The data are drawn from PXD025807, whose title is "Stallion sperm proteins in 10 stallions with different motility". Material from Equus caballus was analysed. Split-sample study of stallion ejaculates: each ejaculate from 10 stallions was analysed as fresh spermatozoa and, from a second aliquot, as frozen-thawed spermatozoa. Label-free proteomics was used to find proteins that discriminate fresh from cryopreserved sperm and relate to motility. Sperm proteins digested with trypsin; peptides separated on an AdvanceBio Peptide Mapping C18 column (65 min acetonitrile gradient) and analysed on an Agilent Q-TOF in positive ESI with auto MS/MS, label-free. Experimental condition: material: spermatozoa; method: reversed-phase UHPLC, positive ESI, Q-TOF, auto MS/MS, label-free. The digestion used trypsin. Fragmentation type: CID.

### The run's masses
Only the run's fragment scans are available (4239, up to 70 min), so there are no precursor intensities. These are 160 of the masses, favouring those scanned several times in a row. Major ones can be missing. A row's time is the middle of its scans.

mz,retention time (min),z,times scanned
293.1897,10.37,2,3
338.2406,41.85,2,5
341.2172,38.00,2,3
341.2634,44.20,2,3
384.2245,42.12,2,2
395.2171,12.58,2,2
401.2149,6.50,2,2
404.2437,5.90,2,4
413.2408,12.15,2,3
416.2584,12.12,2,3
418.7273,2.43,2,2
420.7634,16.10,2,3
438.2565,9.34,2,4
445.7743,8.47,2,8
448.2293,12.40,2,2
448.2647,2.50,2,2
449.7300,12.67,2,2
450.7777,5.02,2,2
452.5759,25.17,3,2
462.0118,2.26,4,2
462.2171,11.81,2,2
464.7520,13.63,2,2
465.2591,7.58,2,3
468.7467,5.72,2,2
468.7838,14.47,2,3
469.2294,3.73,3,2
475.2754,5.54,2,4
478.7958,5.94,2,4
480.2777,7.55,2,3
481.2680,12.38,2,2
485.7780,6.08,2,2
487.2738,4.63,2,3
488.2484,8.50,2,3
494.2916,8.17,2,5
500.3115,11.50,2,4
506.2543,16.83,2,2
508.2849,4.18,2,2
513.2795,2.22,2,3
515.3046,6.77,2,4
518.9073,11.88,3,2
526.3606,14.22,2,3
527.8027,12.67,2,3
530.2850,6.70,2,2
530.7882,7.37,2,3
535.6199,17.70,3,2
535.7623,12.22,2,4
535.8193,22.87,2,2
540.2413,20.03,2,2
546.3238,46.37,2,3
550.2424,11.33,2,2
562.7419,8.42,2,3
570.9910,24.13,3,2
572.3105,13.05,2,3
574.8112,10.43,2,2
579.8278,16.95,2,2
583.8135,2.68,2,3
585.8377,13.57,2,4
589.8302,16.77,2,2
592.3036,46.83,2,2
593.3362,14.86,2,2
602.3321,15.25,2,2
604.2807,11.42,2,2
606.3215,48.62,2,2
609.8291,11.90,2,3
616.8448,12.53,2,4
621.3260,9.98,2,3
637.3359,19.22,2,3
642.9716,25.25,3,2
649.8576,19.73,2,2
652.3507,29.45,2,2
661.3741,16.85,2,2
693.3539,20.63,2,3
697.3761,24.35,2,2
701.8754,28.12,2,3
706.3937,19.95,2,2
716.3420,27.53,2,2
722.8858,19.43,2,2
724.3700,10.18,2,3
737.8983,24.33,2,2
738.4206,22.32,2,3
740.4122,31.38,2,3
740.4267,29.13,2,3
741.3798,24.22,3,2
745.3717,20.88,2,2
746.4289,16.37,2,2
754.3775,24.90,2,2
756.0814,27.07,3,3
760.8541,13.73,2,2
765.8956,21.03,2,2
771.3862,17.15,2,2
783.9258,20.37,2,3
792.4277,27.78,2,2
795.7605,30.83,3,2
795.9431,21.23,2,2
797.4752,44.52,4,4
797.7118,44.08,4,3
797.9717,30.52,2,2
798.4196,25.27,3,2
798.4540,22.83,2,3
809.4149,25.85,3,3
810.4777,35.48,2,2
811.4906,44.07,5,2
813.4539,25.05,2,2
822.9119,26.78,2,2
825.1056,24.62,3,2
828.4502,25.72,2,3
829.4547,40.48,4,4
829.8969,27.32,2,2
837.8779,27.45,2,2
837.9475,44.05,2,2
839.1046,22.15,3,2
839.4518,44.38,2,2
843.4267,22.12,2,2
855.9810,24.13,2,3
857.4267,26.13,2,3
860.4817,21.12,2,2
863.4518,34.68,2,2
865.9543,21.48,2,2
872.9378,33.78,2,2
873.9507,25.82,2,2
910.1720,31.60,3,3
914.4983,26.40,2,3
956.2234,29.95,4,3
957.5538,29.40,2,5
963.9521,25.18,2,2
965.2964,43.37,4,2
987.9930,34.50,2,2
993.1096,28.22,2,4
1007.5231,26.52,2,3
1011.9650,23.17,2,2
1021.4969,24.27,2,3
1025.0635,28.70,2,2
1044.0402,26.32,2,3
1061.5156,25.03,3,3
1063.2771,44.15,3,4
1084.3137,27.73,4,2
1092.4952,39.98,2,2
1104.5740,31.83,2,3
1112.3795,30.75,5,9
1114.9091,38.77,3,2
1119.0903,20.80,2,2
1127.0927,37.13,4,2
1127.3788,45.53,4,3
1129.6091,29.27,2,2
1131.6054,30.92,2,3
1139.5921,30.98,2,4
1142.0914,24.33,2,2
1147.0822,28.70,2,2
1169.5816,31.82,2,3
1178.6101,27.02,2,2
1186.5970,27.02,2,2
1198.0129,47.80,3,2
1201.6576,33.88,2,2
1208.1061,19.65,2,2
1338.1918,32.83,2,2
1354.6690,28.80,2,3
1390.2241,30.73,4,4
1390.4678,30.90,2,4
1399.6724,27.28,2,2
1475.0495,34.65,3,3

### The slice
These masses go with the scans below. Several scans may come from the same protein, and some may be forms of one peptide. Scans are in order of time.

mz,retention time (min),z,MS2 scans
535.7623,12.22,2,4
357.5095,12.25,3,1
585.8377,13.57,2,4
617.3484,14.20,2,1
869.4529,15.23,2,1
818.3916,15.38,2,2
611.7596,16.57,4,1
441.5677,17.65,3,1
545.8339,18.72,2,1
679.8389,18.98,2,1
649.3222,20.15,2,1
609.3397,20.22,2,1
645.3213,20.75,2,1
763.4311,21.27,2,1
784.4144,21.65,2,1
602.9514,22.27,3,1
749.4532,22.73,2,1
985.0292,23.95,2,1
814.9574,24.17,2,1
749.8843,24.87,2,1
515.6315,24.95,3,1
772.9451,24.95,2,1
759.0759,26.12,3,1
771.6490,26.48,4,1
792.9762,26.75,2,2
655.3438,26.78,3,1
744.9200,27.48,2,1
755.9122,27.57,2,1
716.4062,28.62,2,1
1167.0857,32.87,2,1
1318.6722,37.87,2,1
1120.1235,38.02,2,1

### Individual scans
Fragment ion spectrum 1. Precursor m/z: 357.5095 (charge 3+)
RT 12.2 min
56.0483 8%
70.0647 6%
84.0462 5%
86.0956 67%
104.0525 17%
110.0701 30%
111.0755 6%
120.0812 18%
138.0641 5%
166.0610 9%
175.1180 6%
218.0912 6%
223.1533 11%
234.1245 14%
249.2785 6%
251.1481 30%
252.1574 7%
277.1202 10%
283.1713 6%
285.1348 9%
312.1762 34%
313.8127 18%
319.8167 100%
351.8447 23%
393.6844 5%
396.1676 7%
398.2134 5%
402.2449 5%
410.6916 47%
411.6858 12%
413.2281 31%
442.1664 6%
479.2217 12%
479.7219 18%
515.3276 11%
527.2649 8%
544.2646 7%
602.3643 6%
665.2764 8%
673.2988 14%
Matched peaks:
- 175.12: y1
- 312.18: y2
- 413.23: y3
- 544.26: y4
- 673.30: y5
- 410.69: y6²⁺
- 479.22: y7²⁺
- 319.82: y7³⁺
- 251.15: b2
- 398.21: b3
- 527.26: b4
- 223.15: a2
- 285.13: internal HF
- 86.10: imm L/I
- 104.05: imm M
- 110.07: imm H
- 120.08: imm F
First choice: LHFEMTHR
Assignment confidence: high

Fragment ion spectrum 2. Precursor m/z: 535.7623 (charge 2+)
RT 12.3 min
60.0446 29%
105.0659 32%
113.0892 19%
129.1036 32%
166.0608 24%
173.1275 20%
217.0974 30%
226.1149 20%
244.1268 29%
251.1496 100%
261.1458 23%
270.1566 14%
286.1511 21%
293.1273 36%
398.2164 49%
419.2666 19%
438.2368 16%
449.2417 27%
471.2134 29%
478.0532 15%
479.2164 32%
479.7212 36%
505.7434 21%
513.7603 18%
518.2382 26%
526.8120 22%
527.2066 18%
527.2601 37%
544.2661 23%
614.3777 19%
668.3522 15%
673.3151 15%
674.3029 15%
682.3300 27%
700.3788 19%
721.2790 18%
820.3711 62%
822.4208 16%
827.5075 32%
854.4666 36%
Same neutral mass as scan 1, in a different charge state and at about the same time. Recurring here: scan 1's b2, b3, b4, y4, y5 and y7²⁺.
Matched peaks:
- 544.27: y4
- 673.32: y5
- 820.37: y6
- 479.22: y7²⁺
- 251.15: b2
- 398.22: b3
- 527.26: b4
- 479.72: y7²⁺ isotope
First choice: LHFEMTHR
Assignment confidence: fairly high

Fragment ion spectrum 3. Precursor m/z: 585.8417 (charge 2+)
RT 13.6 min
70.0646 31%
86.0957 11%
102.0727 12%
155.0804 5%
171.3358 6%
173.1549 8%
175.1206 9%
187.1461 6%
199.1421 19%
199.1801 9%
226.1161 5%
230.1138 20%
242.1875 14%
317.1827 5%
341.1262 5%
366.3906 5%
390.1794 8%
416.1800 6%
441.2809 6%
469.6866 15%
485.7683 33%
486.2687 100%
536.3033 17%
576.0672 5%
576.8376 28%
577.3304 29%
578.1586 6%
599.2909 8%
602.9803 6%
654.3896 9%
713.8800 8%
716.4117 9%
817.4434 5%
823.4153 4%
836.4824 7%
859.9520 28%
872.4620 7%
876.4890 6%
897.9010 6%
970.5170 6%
Matched peaks:
- 175.12: y1
- 230.11: b2
- 576.84: parent-H2O²⁺
- 577.33: parent-NH3²⁺
- 70.06: imm P
- 86.10: imm L/I
First choice: QTLLLSDKPR
Assignment confidence: low

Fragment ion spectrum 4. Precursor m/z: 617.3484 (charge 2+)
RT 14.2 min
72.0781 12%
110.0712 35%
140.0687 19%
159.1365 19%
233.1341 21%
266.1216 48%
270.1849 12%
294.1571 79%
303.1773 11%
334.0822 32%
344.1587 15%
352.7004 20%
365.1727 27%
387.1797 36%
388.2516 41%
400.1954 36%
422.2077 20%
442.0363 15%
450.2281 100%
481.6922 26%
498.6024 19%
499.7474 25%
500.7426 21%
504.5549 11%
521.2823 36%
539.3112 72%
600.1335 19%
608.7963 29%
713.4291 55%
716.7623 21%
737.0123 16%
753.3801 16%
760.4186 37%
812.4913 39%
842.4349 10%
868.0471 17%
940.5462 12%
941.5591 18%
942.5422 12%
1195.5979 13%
Matched peaks:
- 303.18: y2
- 713.43: y6
- 812.49: y7
- 940.55: y8
- 539.31: y9²⁺
- 294.16: b3
- 422.21: b4
- 521.28: b5
- 72.08: imm V
- 110.07: imm H
First choice: GVHQVPTVLQR
Assignment confidence: fairly high

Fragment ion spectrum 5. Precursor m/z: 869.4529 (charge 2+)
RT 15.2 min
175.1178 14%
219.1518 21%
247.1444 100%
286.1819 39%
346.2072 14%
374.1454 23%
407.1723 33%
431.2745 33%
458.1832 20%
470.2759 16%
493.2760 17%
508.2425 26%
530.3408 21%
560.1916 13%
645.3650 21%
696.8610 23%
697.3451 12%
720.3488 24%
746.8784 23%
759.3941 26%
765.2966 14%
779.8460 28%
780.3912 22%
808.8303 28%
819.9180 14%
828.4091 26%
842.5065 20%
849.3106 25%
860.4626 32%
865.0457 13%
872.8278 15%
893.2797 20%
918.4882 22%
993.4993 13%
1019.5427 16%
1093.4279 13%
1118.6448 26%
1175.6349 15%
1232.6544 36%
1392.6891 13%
Matched peaks:
- 175.12: y1
- 431.27: y3
- 530.34: y4
- 645.37: y5
- 918.49: y8
- 1019.54: y9
- 1175.63: y11
- 1232.65: y12
- 1392.69: y13
- 696.86: y13²⁺
- 819.92: y15²⁺
- 247.14: b2
- 346.21: b3
- 286.18: y2-NH3
- 219.15: a2
- 860.46: parent-H2O²⁺
- 374.15: internal VC(+57.02)GG
- 407.17: internal FVC(+57.02)
First choice: VFVC(+57.02)GGVTTATDVQKR
Assignment confidence: high

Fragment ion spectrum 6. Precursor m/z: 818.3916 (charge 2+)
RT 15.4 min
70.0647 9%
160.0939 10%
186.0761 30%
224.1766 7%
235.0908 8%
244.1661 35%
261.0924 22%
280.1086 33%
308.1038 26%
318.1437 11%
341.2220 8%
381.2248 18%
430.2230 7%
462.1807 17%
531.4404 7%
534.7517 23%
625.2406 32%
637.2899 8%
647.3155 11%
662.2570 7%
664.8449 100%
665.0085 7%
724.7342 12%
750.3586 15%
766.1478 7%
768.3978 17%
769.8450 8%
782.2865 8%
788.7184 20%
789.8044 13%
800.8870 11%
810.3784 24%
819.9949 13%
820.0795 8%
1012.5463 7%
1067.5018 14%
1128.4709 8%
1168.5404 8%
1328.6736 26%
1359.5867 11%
Matched peaks:
- 244.17: y2
- 381.22: y3
- 1328.67: y12
- 664.84: y12²⁺
- 308.10: b2
- 462.18: b4
- 625.24: b5
- 280.11: a2
- 318.14: internal PGY
- 70.06: imm P
First choice: C(+57.02)FPGYGMNSLKHPK
Assignment confidence: fairly high

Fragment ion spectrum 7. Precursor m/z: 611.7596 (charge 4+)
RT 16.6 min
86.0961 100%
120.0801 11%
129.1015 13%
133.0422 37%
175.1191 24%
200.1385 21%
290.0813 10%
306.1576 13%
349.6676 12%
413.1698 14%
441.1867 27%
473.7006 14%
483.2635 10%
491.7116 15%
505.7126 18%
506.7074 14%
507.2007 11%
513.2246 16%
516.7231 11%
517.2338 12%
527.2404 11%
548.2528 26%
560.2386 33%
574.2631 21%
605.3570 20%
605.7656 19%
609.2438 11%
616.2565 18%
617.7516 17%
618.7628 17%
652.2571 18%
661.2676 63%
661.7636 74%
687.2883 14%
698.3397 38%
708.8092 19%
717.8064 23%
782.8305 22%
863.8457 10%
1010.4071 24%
Matched peaks: none
First choice: none found

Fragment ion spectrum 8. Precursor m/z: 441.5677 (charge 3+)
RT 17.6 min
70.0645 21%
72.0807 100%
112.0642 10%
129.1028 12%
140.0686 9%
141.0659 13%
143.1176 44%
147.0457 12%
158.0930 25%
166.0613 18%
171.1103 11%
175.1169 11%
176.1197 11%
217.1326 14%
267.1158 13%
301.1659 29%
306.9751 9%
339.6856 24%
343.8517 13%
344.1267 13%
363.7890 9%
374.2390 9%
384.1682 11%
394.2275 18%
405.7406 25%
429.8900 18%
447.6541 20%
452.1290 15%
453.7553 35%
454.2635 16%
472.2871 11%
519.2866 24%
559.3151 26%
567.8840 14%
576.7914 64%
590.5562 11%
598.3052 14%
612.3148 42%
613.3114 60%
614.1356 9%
Matched peaks:
- 175.12: y1
- 472.29: y4
- 559.32: y5
- 453.76: y8²⁺
- 519.29: y9²⁺
- 576.79: y10²⁺
- 612.31: y11²⁺
- 171.11: b2
- 158.09: y1-NH3
- 339.69: y6-H2O²⁺
- 143.12: a2
- 344.13: internal DMP
- 70.06: imm P
- 72.08: imm V
First choice: VADMPLHSPLSR
Assignment confidence: high

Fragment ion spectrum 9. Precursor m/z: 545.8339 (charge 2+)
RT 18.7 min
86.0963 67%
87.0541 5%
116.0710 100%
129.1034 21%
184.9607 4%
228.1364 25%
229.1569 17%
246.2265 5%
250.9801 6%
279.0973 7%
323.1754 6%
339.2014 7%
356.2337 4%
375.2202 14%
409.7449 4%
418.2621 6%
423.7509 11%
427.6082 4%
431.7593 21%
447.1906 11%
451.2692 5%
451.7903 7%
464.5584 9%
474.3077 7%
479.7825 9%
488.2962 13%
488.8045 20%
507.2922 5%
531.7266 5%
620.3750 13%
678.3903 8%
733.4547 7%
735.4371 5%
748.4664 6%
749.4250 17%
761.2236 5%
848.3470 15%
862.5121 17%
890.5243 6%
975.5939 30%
Matched peaks:
- 116.07: y1
- 229.16: y2
- 735.44: y7
- 228.14: b2
- 356.23: b3
- 678.39: b6
- 749.43: b7
- 375.22: b7²⁺
- 862.51: b8
- 431.76: b8²⁺
- 975.59: b9
- 488.30: b9²⁺
- 423.75: y8-NH3²⁺
- 339.20: b3-NH3
- 479.78: b9-NH3²⁺
- 507.29: internal PPQAL
- 620.38: internal PPQALL
- 86.10: imm L/I
- 87.05: imm N
First choice: INKPPQALLP
Assignment confidence: high

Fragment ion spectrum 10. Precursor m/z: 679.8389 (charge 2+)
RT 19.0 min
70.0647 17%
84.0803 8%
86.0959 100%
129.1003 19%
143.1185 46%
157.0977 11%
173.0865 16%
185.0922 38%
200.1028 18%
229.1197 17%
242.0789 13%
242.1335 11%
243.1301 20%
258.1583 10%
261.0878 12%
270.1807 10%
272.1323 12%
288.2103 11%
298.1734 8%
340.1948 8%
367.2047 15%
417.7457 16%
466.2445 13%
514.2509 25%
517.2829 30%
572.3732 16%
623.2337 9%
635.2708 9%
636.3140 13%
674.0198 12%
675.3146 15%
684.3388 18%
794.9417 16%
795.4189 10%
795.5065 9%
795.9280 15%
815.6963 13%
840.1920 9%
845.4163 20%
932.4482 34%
Matched peaks:
- 845.42: y7
- 932.45: y8
- 636.31: y11²⁺
- 185.09: b2
- 298.17: b3
- 514.25: b5
- 157.10: a2
- 270.18: a3
- 70.06: imm P
- 86.10: imm L/I
First choice: SPLESPEAEMLR
Assignment confidence: fairly high

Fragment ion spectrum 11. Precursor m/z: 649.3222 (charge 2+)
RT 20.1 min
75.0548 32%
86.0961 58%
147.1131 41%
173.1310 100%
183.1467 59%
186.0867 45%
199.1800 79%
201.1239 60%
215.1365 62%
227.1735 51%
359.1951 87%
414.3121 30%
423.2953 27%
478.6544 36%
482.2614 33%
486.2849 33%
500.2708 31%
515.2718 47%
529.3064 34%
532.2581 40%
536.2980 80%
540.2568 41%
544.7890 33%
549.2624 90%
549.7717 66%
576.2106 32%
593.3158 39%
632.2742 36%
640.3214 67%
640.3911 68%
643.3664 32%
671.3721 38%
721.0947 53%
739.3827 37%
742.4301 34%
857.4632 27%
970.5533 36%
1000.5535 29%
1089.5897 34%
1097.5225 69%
Matched peaks: none
First choice: unknown

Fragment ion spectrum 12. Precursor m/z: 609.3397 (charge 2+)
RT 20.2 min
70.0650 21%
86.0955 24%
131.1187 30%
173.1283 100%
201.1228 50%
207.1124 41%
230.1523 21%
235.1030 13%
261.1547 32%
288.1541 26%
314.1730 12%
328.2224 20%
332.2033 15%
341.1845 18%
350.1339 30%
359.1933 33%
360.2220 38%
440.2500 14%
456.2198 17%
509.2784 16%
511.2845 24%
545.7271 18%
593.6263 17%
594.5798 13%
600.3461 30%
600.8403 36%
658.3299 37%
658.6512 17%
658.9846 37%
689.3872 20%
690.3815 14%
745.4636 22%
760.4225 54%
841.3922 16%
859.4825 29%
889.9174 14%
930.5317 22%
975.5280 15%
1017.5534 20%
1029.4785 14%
Matched peaks:
- 261.15: y2
- 360.22: y3
- 689.39: y6
- 760.42: y7
- 859.48: y8
- 930.53: y9
- 1017.55: y10
- 509.28: y10²⁺
- 201.12: b2
- 288.15: b3
- 359.19: b4
- 341.18: b4-H2O
- 440.25: b5-H2O
- 511.28: b6-H2O
- 173.13: a2
- 86.10: imm L/I
First choice: SLSAVASELVNK
Assignment confidence: high

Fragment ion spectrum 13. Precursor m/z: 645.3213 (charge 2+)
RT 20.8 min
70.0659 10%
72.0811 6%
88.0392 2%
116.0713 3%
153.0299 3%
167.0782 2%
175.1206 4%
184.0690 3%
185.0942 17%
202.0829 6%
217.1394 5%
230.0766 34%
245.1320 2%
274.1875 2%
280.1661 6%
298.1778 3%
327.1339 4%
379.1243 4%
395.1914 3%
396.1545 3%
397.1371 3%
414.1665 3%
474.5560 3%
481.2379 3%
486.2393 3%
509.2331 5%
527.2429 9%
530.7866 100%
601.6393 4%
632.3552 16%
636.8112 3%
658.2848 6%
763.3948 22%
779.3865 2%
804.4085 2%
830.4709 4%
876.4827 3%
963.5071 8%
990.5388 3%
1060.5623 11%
Matched peaks:
- 175.12: y1
- 274.19: y2
- 632.36: y6
- 763.39: y7
- 876.48: y8
- 963.51: y9
- 1060.56: y10
- 530.79: y10²⁺
- 230.08: b2
- 327.13: b3
- 414.17: b4
- 527.24: b5
- 658.28: b6
- 396.15: b4-H2O
- 397.14: b4-NH3
- 509.23: b5-H2O
- 202.08: a2
- 636.81: parent-NH3²⁺
- 185.09: internal PS
- 245.13: internal IM
- 280.17: internal PSI-H2O
- 298.18: internal PSI
- 486.24: internal PSIMG
- 70.07: imm P
- 72.08: imm V
- 88.04: imm D
First choice: NDPSIMGGMIVR
Assignment confidence: high

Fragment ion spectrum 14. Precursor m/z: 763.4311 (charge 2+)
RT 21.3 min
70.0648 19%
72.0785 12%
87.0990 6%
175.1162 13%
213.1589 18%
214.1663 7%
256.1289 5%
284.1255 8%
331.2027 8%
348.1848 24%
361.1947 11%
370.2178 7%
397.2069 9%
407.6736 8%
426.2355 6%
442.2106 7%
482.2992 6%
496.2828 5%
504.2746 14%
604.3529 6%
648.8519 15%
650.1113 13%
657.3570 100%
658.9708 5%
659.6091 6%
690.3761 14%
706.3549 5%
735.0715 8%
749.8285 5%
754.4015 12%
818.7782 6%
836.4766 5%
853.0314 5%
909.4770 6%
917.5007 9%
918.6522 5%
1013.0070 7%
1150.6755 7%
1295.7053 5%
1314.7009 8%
Matched peaks:
- 348.18: y4
- 504.27: y6
- 690.38: y8
- 917.50: y10
- 657.36: y14²⁺
- 213.16: b2
- 496.28: b5
- 836.48: b8
- 1295.71: y14-H2O
- 648.85: y14-NH3²⁺
- 284.13: internal PDA
- 397.21: internal LPDA
- 70.06: imm P
- 72.08: imm V
First choice: VLPDAIVQSVGVSGGK
Assignment confidence: fairly high

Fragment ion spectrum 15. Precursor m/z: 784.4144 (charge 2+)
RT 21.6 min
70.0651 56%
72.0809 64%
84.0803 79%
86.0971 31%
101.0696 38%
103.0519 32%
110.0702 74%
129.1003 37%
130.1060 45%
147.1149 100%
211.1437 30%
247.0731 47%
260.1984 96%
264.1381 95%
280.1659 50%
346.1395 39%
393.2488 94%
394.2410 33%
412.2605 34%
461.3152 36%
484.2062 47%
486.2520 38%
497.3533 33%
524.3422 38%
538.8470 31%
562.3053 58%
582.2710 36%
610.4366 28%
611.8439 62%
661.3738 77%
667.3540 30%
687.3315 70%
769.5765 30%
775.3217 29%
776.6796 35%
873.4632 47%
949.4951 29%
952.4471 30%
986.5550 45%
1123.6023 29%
Matched peaks:
- 147.11: y1
- 260.20: y2
- 873.46: y7
- 986.56: y8
- 1123.60: y9
- 562.31: y9²⁺
- 611.84: y10²⁺
- 661.37: y11²⁺
- 247.07: b2
- 346.14: b3
- 582.27: b5
- 952.45: b8
- 129.10: y1-H2O
- 72.08: imm V
- 84.08: imm K-NH3
- 86.10: imm L/I
- 101.07: imm Q
- 110.07: imm H
First choice: MDVVHLQEQLDLK
Assignment confidence: high

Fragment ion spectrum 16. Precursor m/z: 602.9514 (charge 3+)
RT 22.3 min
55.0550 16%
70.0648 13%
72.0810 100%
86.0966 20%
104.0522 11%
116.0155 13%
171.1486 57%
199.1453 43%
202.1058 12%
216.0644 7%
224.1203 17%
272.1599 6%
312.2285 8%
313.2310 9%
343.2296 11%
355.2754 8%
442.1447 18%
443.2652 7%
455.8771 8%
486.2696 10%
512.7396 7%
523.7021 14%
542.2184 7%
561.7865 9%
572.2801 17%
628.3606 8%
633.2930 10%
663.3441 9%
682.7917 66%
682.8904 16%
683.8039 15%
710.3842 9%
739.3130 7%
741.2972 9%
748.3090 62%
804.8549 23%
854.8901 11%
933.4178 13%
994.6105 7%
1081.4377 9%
Matched peaks:
- 741.30: y5
- 1081.44: y8
- 682.79: y10²⁺
- 748.31: y11²⁺
- 804.85: y12²⁺
- 199.15: b2
- 312.23: b3
- 443.27: b4
- 171.15: a2
- 70.06: imm P
- 72.08: imm V
- 86.10: imm L/I
- 104.05: imm M
First choice: VVLMPWGPWHC(+57.02)HC(+57.02)K
Assignment confidence: fairly high

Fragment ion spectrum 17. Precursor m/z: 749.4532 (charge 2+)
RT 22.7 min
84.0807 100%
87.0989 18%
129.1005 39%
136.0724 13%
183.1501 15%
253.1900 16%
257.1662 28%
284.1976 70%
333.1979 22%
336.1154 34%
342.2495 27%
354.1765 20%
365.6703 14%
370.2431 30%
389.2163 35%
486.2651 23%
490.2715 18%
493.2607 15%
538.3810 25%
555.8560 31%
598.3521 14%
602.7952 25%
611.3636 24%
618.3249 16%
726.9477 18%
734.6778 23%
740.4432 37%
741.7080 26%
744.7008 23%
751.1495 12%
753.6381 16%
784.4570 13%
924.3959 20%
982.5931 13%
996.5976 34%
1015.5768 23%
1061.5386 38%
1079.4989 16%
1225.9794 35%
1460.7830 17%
Matched peaks:
- 389.22: y4
- 1015.58: y10
- 370.24: b4
- 598.35: b6
- 784.46: b8
- 996.60: b10
- 129.10: y1-H2O
- 342.25: a4
- 740.44: parent-H2O²⁺
- 84.08: imm K-NH3
First choice: KGALLDSVVILGGQK
Assignment confidence: fairly high

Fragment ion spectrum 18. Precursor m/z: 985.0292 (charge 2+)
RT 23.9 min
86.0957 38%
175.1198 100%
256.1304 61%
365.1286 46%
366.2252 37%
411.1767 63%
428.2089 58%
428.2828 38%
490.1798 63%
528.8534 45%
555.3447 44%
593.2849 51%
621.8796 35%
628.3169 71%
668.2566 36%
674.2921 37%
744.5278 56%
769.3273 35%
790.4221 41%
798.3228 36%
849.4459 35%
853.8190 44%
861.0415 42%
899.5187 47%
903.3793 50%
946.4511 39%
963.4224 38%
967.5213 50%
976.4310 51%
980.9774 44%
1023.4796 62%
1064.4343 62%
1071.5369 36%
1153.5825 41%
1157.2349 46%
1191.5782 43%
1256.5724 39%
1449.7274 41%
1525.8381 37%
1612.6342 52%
Matched peaks:
- 175.12: y1
- 790.42: y6
- 1071.54: y9
- 1525.84: y13
- 849.45: y15²⁺
- 1153.58: y10-NH3
- 86.10: imm L/I
First choice: LGTATLLEVSHGLC(+57.02)TLQR
Assignment confidence: fairly high

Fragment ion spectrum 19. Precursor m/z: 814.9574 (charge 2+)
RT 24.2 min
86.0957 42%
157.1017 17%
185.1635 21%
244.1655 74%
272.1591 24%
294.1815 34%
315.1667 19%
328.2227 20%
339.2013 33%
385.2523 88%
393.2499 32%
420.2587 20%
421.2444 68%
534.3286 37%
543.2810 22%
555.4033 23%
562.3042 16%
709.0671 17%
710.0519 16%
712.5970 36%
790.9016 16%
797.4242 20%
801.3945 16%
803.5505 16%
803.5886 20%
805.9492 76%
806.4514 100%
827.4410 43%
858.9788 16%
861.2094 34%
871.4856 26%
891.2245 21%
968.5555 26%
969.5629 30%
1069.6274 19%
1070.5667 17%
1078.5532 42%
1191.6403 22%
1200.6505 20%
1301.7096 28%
Matched peaks:
- 244.17: y2
- 1078.55: y10
- 1191.64: y11
- 339.20: b3
- 420.26: b4-H2O
- 421.24: b4-NH3
- 534.33: b5-NH3
- 805.95: parent-H2O²⁺
- 806.45: parent-NH3²⁺
- 86.10: imm L/I
First choice: QPLVIYSSPGVMLPK
Assignment confidence: fairly high

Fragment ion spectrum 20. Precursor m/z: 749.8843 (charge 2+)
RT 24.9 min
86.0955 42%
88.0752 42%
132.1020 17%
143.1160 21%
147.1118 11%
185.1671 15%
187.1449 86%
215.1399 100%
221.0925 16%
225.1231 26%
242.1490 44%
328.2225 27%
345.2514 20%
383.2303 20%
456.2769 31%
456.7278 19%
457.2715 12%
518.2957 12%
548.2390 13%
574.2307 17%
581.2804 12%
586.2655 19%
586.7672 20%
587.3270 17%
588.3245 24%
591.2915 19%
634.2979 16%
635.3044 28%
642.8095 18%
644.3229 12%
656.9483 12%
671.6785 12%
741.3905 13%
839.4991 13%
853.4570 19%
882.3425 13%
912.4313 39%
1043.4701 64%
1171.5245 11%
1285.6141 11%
Matched peaks:
- 147.11: y1
- 581.28: y5
- 912.43: y8
- 456.73: y8²⁺
- 1043.47: y9
- 1171.52: y10
- 586.27: y10²⁺
- 642.81: y11²⁺
- 215.14: b2
- 328.22: b3
- 456.28: b4
- 587.33: b5
- 634.30: y6-H2O
- 187.14: a2
- 242.15: internal LQ
- 86.10: imm L/I
- 586.77: y10²⁺ isotope
First choice: TLLQMYPAAMMTK
Assignment confidence: fairly high

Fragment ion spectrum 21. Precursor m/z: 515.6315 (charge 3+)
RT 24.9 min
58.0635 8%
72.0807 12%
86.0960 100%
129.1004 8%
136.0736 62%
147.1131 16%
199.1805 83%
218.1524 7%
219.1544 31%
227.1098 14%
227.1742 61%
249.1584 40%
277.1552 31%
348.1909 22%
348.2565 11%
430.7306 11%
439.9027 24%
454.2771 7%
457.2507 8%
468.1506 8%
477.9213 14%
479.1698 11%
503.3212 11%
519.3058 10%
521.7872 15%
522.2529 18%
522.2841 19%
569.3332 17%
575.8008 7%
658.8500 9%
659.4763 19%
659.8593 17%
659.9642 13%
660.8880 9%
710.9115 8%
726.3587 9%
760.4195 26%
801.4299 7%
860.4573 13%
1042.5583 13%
Matched peaks:
- 147.11: y1
- 218.15: y2
- 454.28: y4
- 801.43: y7
- 1042.56: y10
- 521.79: y10²⁺
- 659.86: y12²⁺
- 227.17: b2
- 503.32: b4
- 129.10: y1-H2O
- 569.33: y11-H2O²⁺
- 199.18: a2
- 249.16: internal IY-CO
- 277.16: internal IY
- 348.19: internal YIA
- 72.08: imm V
- 86.10: imm L/I
- 136.07: imm Y
- 522.28: y10²⁺ isotope
First choice: IIYIAAVEAFHVAK
Assignment confidence: fairly high

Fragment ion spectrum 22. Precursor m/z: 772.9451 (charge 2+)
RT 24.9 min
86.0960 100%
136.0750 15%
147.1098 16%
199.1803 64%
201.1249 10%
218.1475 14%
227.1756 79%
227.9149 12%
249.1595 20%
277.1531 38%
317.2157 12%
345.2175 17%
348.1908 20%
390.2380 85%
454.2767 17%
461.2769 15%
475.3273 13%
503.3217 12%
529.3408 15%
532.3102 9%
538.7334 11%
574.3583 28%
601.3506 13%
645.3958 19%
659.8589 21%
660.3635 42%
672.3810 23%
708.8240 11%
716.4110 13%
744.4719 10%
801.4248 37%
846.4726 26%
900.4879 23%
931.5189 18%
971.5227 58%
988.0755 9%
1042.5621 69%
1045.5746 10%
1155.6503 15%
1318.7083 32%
Same neutral mass as scan 21, in a different charge state and at about the same time. Recurring here: that scan's b2, b4, y2, y4, y7, y10 and y12²⁺.
Matched peaks:
- 218.15: y2
- 317.22: y3
- 454.28: y4
- 601.35: y5
- 672.38: y6
- 801.42: y7
- 900.49: y8
- 971.52: y9
- 1042.56: y10
- 1155.65: y11
- 1318.71: y12
- 659.86: y12²⁺
- 716.41: y13²⁺
- 227.18: b2
- 390.24: b3
- 503.32: b4
- 574.36: b5
- 645.40: b6
- 744.47: b7
- 201.12: y2-NH3
- 199.18: a2
- 475.33: a4
- 249.16: internal IY-CO
- 277.15: internal IY
- 348.19: internal YIA
- 461.28: internal IYIA
- 86.10: imm L/I
- 136.08: imm Y
First choice: IIYIAAVEAFHVAK
Assignment confidence: high

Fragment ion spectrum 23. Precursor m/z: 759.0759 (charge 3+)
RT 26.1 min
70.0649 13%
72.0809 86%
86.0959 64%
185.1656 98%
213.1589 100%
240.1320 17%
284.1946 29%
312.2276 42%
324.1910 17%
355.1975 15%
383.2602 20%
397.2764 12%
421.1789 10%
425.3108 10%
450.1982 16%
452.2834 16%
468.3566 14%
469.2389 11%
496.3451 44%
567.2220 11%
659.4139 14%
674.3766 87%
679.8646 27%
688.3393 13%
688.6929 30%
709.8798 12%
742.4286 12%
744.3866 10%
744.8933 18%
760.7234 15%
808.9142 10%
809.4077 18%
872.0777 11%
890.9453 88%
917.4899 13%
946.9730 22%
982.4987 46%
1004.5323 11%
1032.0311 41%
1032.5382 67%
Matched peaks:
- 744.39: y14²⁺
- 679.86: b13²⁺
- 70.06: imm P
- 86.10: imm L/I
- 744.89: y14²⁺ isotope
First choice: KILC(+57.02)SSPELTSAANPPLFAEK isolated at M+2
Assignment confidence: very low

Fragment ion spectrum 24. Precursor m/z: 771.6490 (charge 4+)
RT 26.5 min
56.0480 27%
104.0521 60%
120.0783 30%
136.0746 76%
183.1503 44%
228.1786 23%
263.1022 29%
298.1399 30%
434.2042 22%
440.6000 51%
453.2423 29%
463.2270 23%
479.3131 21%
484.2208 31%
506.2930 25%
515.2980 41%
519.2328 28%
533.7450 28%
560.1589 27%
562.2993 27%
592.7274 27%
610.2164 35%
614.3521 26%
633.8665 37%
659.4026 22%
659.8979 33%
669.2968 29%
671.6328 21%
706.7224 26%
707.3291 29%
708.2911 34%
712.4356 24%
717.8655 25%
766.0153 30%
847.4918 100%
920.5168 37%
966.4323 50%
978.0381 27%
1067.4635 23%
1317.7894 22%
Matched peaks:
- 506.29: y4
- 479.31: y8²⁺
- 1317.79: y11
- 659.40: y11²⁺
- 920.52: y15²⁺
- 717.87: y24⁴⁺
- 669.30: b6
- 966.43: b9
- 463.23: b4-H2O
- 298.14: internal PEA
- 712.44: internal PILKPY
- 104.05: imm M
- 120.08: imm F
- 136.07: imm Y
First choice: TLHEGMPEAYNFDFITMKPILKPYVK isolated at M+1
Assignment confidence: very low
Other contenders: TLHEGMPEAYN(+0.98)FDFITMKPILKPYVK [very low]
Deamidation and a 13C precursor both add about 1 Da.

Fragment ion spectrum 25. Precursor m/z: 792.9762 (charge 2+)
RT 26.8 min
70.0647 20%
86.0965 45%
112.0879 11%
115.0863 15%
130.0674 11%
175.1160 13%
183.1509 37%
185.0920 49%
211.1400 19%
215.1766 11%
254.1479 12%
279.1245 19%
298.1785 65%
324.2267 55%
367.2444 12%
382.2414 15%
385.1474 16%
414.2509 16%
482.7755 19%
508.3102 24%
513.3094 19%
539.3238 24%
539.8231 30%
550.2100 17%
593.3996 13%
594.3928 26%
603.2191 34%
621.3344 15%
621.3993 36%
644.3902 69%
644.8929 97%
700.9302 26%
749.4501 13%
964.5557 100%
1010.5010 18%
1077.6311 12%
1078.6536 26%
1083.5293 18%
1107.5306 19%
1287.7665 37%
Matched peaks:
- 175.12: y1
- 513.31: y4
- 964.56: y9
- 482.78: y9²⁺
- 1077.63: y10
- 539.32: y10²⁺
- 1287.77: y12
- 644.39: y12²⁺
- 700.93: y13²⁺
- 749.45: y14²⁺
- 185.09: b2
- 298.18: b3
- 508.31: b5
- 621.40: b6
- 593.40: a6
- 324.23: internal LPI
- 70.06: imm P
- 86.10: imm L/I
- 539.82: y10²⁺ isotope
- 644.89: y12²⁺ isotope
First choice: SPLPILPSGPLPQIR
Assignment confidence: high

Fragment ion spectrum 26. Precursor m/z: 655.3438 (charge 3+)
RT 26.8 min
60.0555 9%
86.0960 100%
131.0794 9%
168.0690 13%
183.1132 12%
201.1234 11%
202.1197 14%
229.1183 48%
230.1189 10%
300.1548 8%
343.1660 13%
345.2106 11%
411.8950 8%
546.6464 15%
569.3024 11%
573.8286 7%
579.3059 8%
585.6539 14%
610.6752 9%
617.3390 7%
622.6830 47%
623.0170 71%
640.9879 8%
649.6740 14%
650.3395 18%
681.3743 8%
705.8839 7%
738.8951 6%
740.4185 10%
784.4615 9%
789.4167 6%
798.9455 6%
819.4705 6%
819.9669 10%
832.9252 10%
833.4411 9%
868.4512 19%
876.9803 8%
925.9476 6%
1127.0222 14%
Matched peaks:
- 681.37: y10²⁺
- 738.90: y11²⁺
- 789.42: y12²⁺
- 832.93: y13²⁺
- 868.45: y14²⁺
- 579.31: y14³⁺
- 229.12: b2
- 300.15: b3
- 740.42: y12-H3PO4²⁺
- 819.47: y14-H3PO4²⁺
- 876.98: y15-H3PO4²⁺
- 201.12: a2
- 622.68: parent-H3PO4³⁺
- 649.67: parent-NH3³⁺
- 86.10: imm L/I
- 230.12: b2 isotope
- 623.02: parent-H3PO4³⁺ isotope
- 819.97: y14-H3PO4²⁺ isotope
First choice: LDASTDPVRVLS(+79.97)WLRR
Assignment confidence: low

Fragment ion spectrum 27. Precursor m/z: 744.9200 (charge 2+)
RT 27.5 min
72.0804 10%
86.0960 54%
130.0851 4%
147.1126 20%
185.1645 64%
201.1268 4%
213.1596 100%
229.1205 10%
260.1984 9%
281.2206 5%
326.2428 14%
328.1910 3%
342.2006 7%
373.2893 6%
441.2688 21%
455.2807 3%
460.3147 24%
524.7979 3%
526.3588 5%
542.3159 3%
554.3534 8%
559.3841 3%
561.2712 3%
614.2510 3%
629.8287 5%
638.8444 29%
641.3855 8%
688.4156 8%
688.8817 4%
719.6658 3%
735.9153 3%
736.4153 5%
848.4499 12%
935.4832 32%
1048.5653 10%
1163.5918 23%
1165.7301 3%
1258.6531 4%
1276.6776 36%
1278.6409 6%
Matched peaks:
- 147.11: y1
- 260.20: y2
- 460.31: y4
- 559.38: y5
- 688.42: y6
- 848.45: y7
- 935.48: y8
- 1048.57: y9
- 1163.59: y10
- 1276.68: y11
- 638.84: y11²⁺
- 213.16: b2
- 326.24: b3
- 441.27: b4
- 554.35: b5
- 641.39: b6
- 130.09: y1-NH3
- 1258.65: y11-H2O
- 629.83: y11-H2O²⁺
- 185.16: a2
- 526.36: a5
- 735.92: parent-H2O²⁺
- 736.42: parent-NH3²⁺
- 342.20: internal LDL
- 72.08: imm V
- 86.10: imm L/I
First choice: LVLDLSC(+57.02)EVSLLK
Assignment confidence: high

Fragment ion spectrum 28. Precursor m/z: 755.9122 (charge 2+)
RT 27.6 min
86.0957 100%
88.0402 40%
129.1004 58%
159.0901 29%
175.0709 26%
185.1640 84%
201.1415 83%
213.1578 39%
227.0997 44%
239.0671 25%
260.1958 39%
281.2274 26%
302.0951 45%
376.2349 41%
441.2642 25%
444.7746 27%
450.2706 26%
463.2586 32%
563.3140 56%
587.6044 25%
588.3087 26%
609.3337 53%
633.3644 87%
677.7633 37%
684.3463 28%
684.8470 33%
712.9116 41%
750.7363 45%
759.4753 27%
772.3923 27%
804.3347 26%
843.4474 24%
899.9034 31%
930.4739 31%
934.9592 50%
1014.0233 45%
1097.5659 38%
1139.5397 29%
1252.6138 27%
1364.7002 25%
Matched peaks:
- 260.20: y2
- 213.16: b2
- 441.26: b4
- 1364.70: b12
- 185.16: a2
- 86.10: imm L/I
- 88.04: imm D
First choice: LVLDLSC(+57.02)EVSLLK plus a sodium ion in place of a proton (+21.982 Da), site not determined
Assignment confidence: low

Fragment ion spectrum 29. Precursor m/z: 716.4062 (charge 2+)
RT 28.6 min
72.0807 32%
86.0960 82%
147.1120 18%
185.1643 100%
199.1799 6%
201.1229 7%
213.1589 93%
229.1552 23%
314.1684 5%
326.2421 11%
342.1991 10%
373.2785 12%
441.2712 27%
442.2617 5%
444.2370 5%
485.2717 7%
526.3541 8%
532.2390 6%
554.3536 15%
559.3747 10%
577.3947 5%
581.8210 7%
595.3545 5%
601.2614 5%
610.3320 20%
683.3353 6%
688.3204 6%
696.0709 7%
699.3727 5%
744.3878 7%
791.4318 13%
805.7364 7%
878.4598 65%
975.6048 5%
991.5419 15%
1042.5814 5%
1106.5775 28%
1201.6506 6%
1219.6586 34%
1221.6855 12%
Compared with scan 27, the neutral mass is about 57.03 Da lighter. Recurring here: that scan's b2, b3, b4, b5, y1 and y5. Moved by the same mass: that scan's y7 to 791.43, y8 to 878.46, y9 to 991.54, y10 to 1106.58, y11 to 1219.66.
Matched peaks:
- 147.11: y1
- 373.28: y3
- 559.37: y5
- 791.43: y7
- 878.46: y8
- 991.54: y9
- 1106.58: y10
- 1219.66: y11
- 610.33: y11²⁺
- 213.16: b2
- 326.24: b3
- 441.27: b4
- 554.35: b5
- 744.39: b7
- 1201.65: y11-H2O
- 185.16: a2
- 526.35: a5
- 201.12: internal LS
- 342.20: internal LDL
- 72.08: imm V
- 86.10: imm L/I
First choice: LVLDLSCEVSLLK
Assignment confidence: high

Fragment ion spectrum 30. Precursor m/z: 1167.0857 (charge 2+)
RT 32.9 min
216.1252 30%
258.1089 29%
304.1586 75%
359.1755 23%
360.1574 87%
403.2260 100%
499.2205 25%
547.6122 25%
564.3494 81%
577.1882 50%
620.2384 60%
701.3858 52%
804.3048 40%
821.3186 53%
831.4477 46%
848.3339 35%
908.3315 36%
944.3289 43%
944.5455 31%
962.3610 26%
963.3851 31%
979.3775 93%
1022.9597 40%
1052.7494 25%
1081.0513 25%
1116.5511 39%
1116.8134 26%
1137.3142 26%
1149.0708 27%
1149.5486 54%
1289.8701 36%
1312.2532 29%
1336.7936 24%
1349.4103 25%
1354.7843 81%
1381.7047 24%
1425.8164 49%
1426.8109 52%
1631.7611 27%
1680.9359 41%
Matched peaks:
- 304.16: y2
- 403.23: y3
- 831.45: y7
- 944.55: y8
- 1354.78: y12
- 1425.82: y13
- 360.16: b3
- 620.24: b5
- 821.32: b7
- 908.33: b8
- 979.38: b9
- 1631.76: b15
- 1336.79: y12-H2O
- 962.36: b9-NH3
- 1426.81: y13 isotope
First choice: LMDMENSSAPVTLIESVLVER
Assignment confidence: high

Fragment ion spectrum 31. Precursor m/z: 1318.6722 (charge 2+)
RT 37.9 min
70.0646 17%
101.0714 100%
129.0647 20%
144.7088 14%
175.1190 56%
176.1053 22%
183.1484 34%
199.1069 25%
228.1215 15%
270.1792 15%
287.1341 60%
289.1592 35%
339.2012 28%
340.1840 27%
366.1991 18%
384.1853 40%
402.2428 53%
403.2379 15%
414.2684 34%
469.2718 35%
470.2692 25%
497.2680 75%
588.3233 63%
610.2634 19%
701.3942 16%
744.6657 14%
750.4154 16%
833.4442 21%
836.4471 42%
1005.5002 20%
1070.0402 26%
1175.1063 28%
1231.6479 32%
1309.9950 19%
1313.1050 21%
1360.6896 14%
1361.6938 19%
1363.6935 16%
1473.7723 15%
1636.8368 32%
Matched peaks:
- 175.12: y1
- 289.16: y2
- 402.24: y3
- 588.32: y4
- 701.39: y5
- 1231.65: y10
- 1360.69: y11
- 1473.77: y12
- 1636.84: y13
- 1070.04: y17²⁺
- 1175.11: y19²⁺
- 287.13: b3
- 384.19: b4
- 497.27: b5
- 836.45: b8
- 469.27: a5
- 339.20: internal QPL
- 340.18: internal LPE
- 70.06: imm P
- 101.07: imm Q
- 1361.69: y11 isotope
First choice: SAQPLPEIYYIEGTLQMIWINR isolated at M+1
Assignment confidence: fairly high

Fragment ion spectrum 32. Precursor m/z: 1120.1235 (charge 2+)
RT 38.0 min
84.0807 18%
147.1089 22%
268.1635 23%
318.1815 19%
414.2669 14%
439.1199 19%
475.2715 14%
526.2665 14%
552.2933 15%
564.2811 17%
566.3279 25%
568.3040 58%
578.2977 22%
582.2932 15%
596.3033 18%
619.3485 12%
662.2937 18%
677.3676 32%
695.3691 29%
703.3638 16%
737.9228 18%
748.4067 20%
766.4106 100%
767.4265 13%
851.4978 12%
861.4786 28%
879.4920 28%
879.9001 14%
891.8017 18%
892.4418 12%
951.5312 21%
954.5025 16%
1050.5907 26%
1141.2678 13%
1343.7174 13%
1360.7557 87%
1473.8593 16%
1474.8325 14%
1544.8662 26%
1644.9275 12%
Matched peaks:
- 147.11: y1
- 951.53: y8
- 1050.59: y9
- 1360.76: y13
- 1473.86: y14
- 1544.87: y15
- 596.30: b5
- 695.37: b6
- 766.41: b7
- 879.49: b8
- 1343.72: y13-NH3
- 268.16: b3-H2O
- 578.30: b5-H2O
- 677.37: b6-H2O
- 748.41: b7-H2O
- 861.48: b8-H2O
- 851.50: a8
- 318.18: internal FVA
- 84.08: imm K-NH3
First choice: ALTYFVALPGVGVSMLNVFLK
Assignment confidence: fairly high

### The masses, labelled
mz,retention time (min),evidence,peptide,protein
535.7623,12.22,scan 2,LHFEMTHR,AKAP3
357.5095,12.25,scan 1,LHFEMTHR,AKAP3
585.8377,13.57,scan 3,QTLLLSDKPR (only a guess),"a variant or close relative of Uncharacterized protein (A0A3Q2KZ83), if the peptide is right"
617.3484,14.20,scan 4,GVHQVPTVLQR,IQ domain-containing protein N (A0A9L0S995)
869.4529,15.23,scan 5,VFVC(+57.02)GGVTTATDVQKR,a variant or close relative of BTB domain-containing protein (A0A3Q2ID94)
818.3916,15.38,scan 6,C(+57.02)FPGYGMNSLKHPK,ZPBP
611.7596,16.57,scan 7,unlabelled,-
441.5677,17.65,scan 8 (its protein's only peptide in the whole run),VADMPLHSPLSR,SPMIP10 (rests on one peptide)
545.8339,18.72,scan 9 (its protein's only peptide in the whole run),INKPPQALLP,Beta-defensin 136 (F6VL80) (rests on one peptide)
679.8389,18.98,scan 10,SPLESPEAEMLR,TSC22D4
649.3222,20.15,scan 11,unlabelled,-
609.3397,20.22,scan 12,SLSAVASELVNK,AKAP3
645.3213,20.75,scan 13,NDPSIMGGMIVR,ATP5PO
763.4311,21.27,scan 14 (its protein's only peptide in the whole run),VLPDAIVQSVGVSGGK,AIFM1 (rests on one peptide)
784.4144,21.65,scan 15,MDVVHLQEQLDLK,DNALI1
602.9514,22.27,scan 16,VVLMPWGPWHC(+57.02)HC(+57.02)K,Chromosome 5 C1orf56 homolog (A0A9L0SLJ4)
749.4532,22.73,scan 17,KGALLDSVVILGGQK,BTB domain-containing protein (A0A3Q2ID94)
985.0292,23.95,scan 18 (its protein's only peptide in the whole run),LGTATLLEVSHGLC(+57.02)TLQR,DNAI2 (rests on one peptide)
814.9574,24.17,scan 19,QPLVIYSSPGVMLPK,CRAT
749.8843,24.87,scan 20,TLLQMYPAAMMTK,IQ domain-containing protein N (A0A9L0S995)
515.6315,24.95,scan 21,IIYIAAVEAFHVAK,SPATA18
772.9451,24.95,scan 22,IIYIAAVEAFHVAK,SPATA18
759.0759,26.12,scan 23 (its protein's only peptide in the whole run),KILC(+57.02)SSPELTSAANPPLFAEK isolated at M+2 (only a guess),"SPESP1, if the peptide is right (rests on one peptide)"
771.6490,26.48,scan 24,TLHEGMPEAYNFDFITMKPILKPYVK isolated at M+1 (only a guess),"PLBD1, if the peptide is right"
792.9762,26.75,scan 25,SPLPILPSGPLPQIR,Uncharacterized protein (A0A3Q2KZ83)
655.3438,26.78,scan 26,LDASTDPVRVLS(+79.97)WLRR (uncertain),"AKAP3, if the peptide is right"
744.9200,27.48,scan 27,LVLDLSC(+57.02)EVSLLK,ZPBP
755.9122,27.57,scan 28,"LVLDLSC(+57.02)EVSLLK, carrying a sodium ion in place of a proton (+21.982 Da) at an undetermined site (only a guess)","ZPBP, if the peptide is right"
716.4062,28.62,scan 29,LVLDLSCEVSLLK,ZPBP
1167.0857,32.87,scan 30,LMDMENSSAPVTLIESVLVER,BTB domain-containing protein (A0A3Q2ID94)
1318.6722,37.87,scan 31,SAQPLPEIYYIEGTLQMIWINR isolated at M+1,ZPBP
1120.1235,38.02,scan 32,ALTYFVALPGVGVSMLNVFLK,COX6A1

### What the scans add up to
- Scans 1, 2 and 12: 2 peptides of A-kinase anchoring protein 3 (AKAP3, A0A3Q2HIA1). These scans cover residues 105-112 and 178-189 of its 861 residues. Scan 26 may belong here too.
- Scans 4 and 20: 2 peptides of IQ domain-containing protein N (A0A9L0S995). These scans cover residues 475-487 and 2772-2782 of its 3469 residues.
- Scans 5, 17 and 30: 3 peptides of BTB domain-containing protein (LOC111770646, A0A3Q2ID94) or of its close relatives.
- Scans 6, 27, 29 and 31: 3 peptides of Zona pellucida binding protein (ZPBP, A0A3Q2GWC0). These scans cover residues 333-345 and 412-447 of its 497 residues. Scan 28 may belong here too.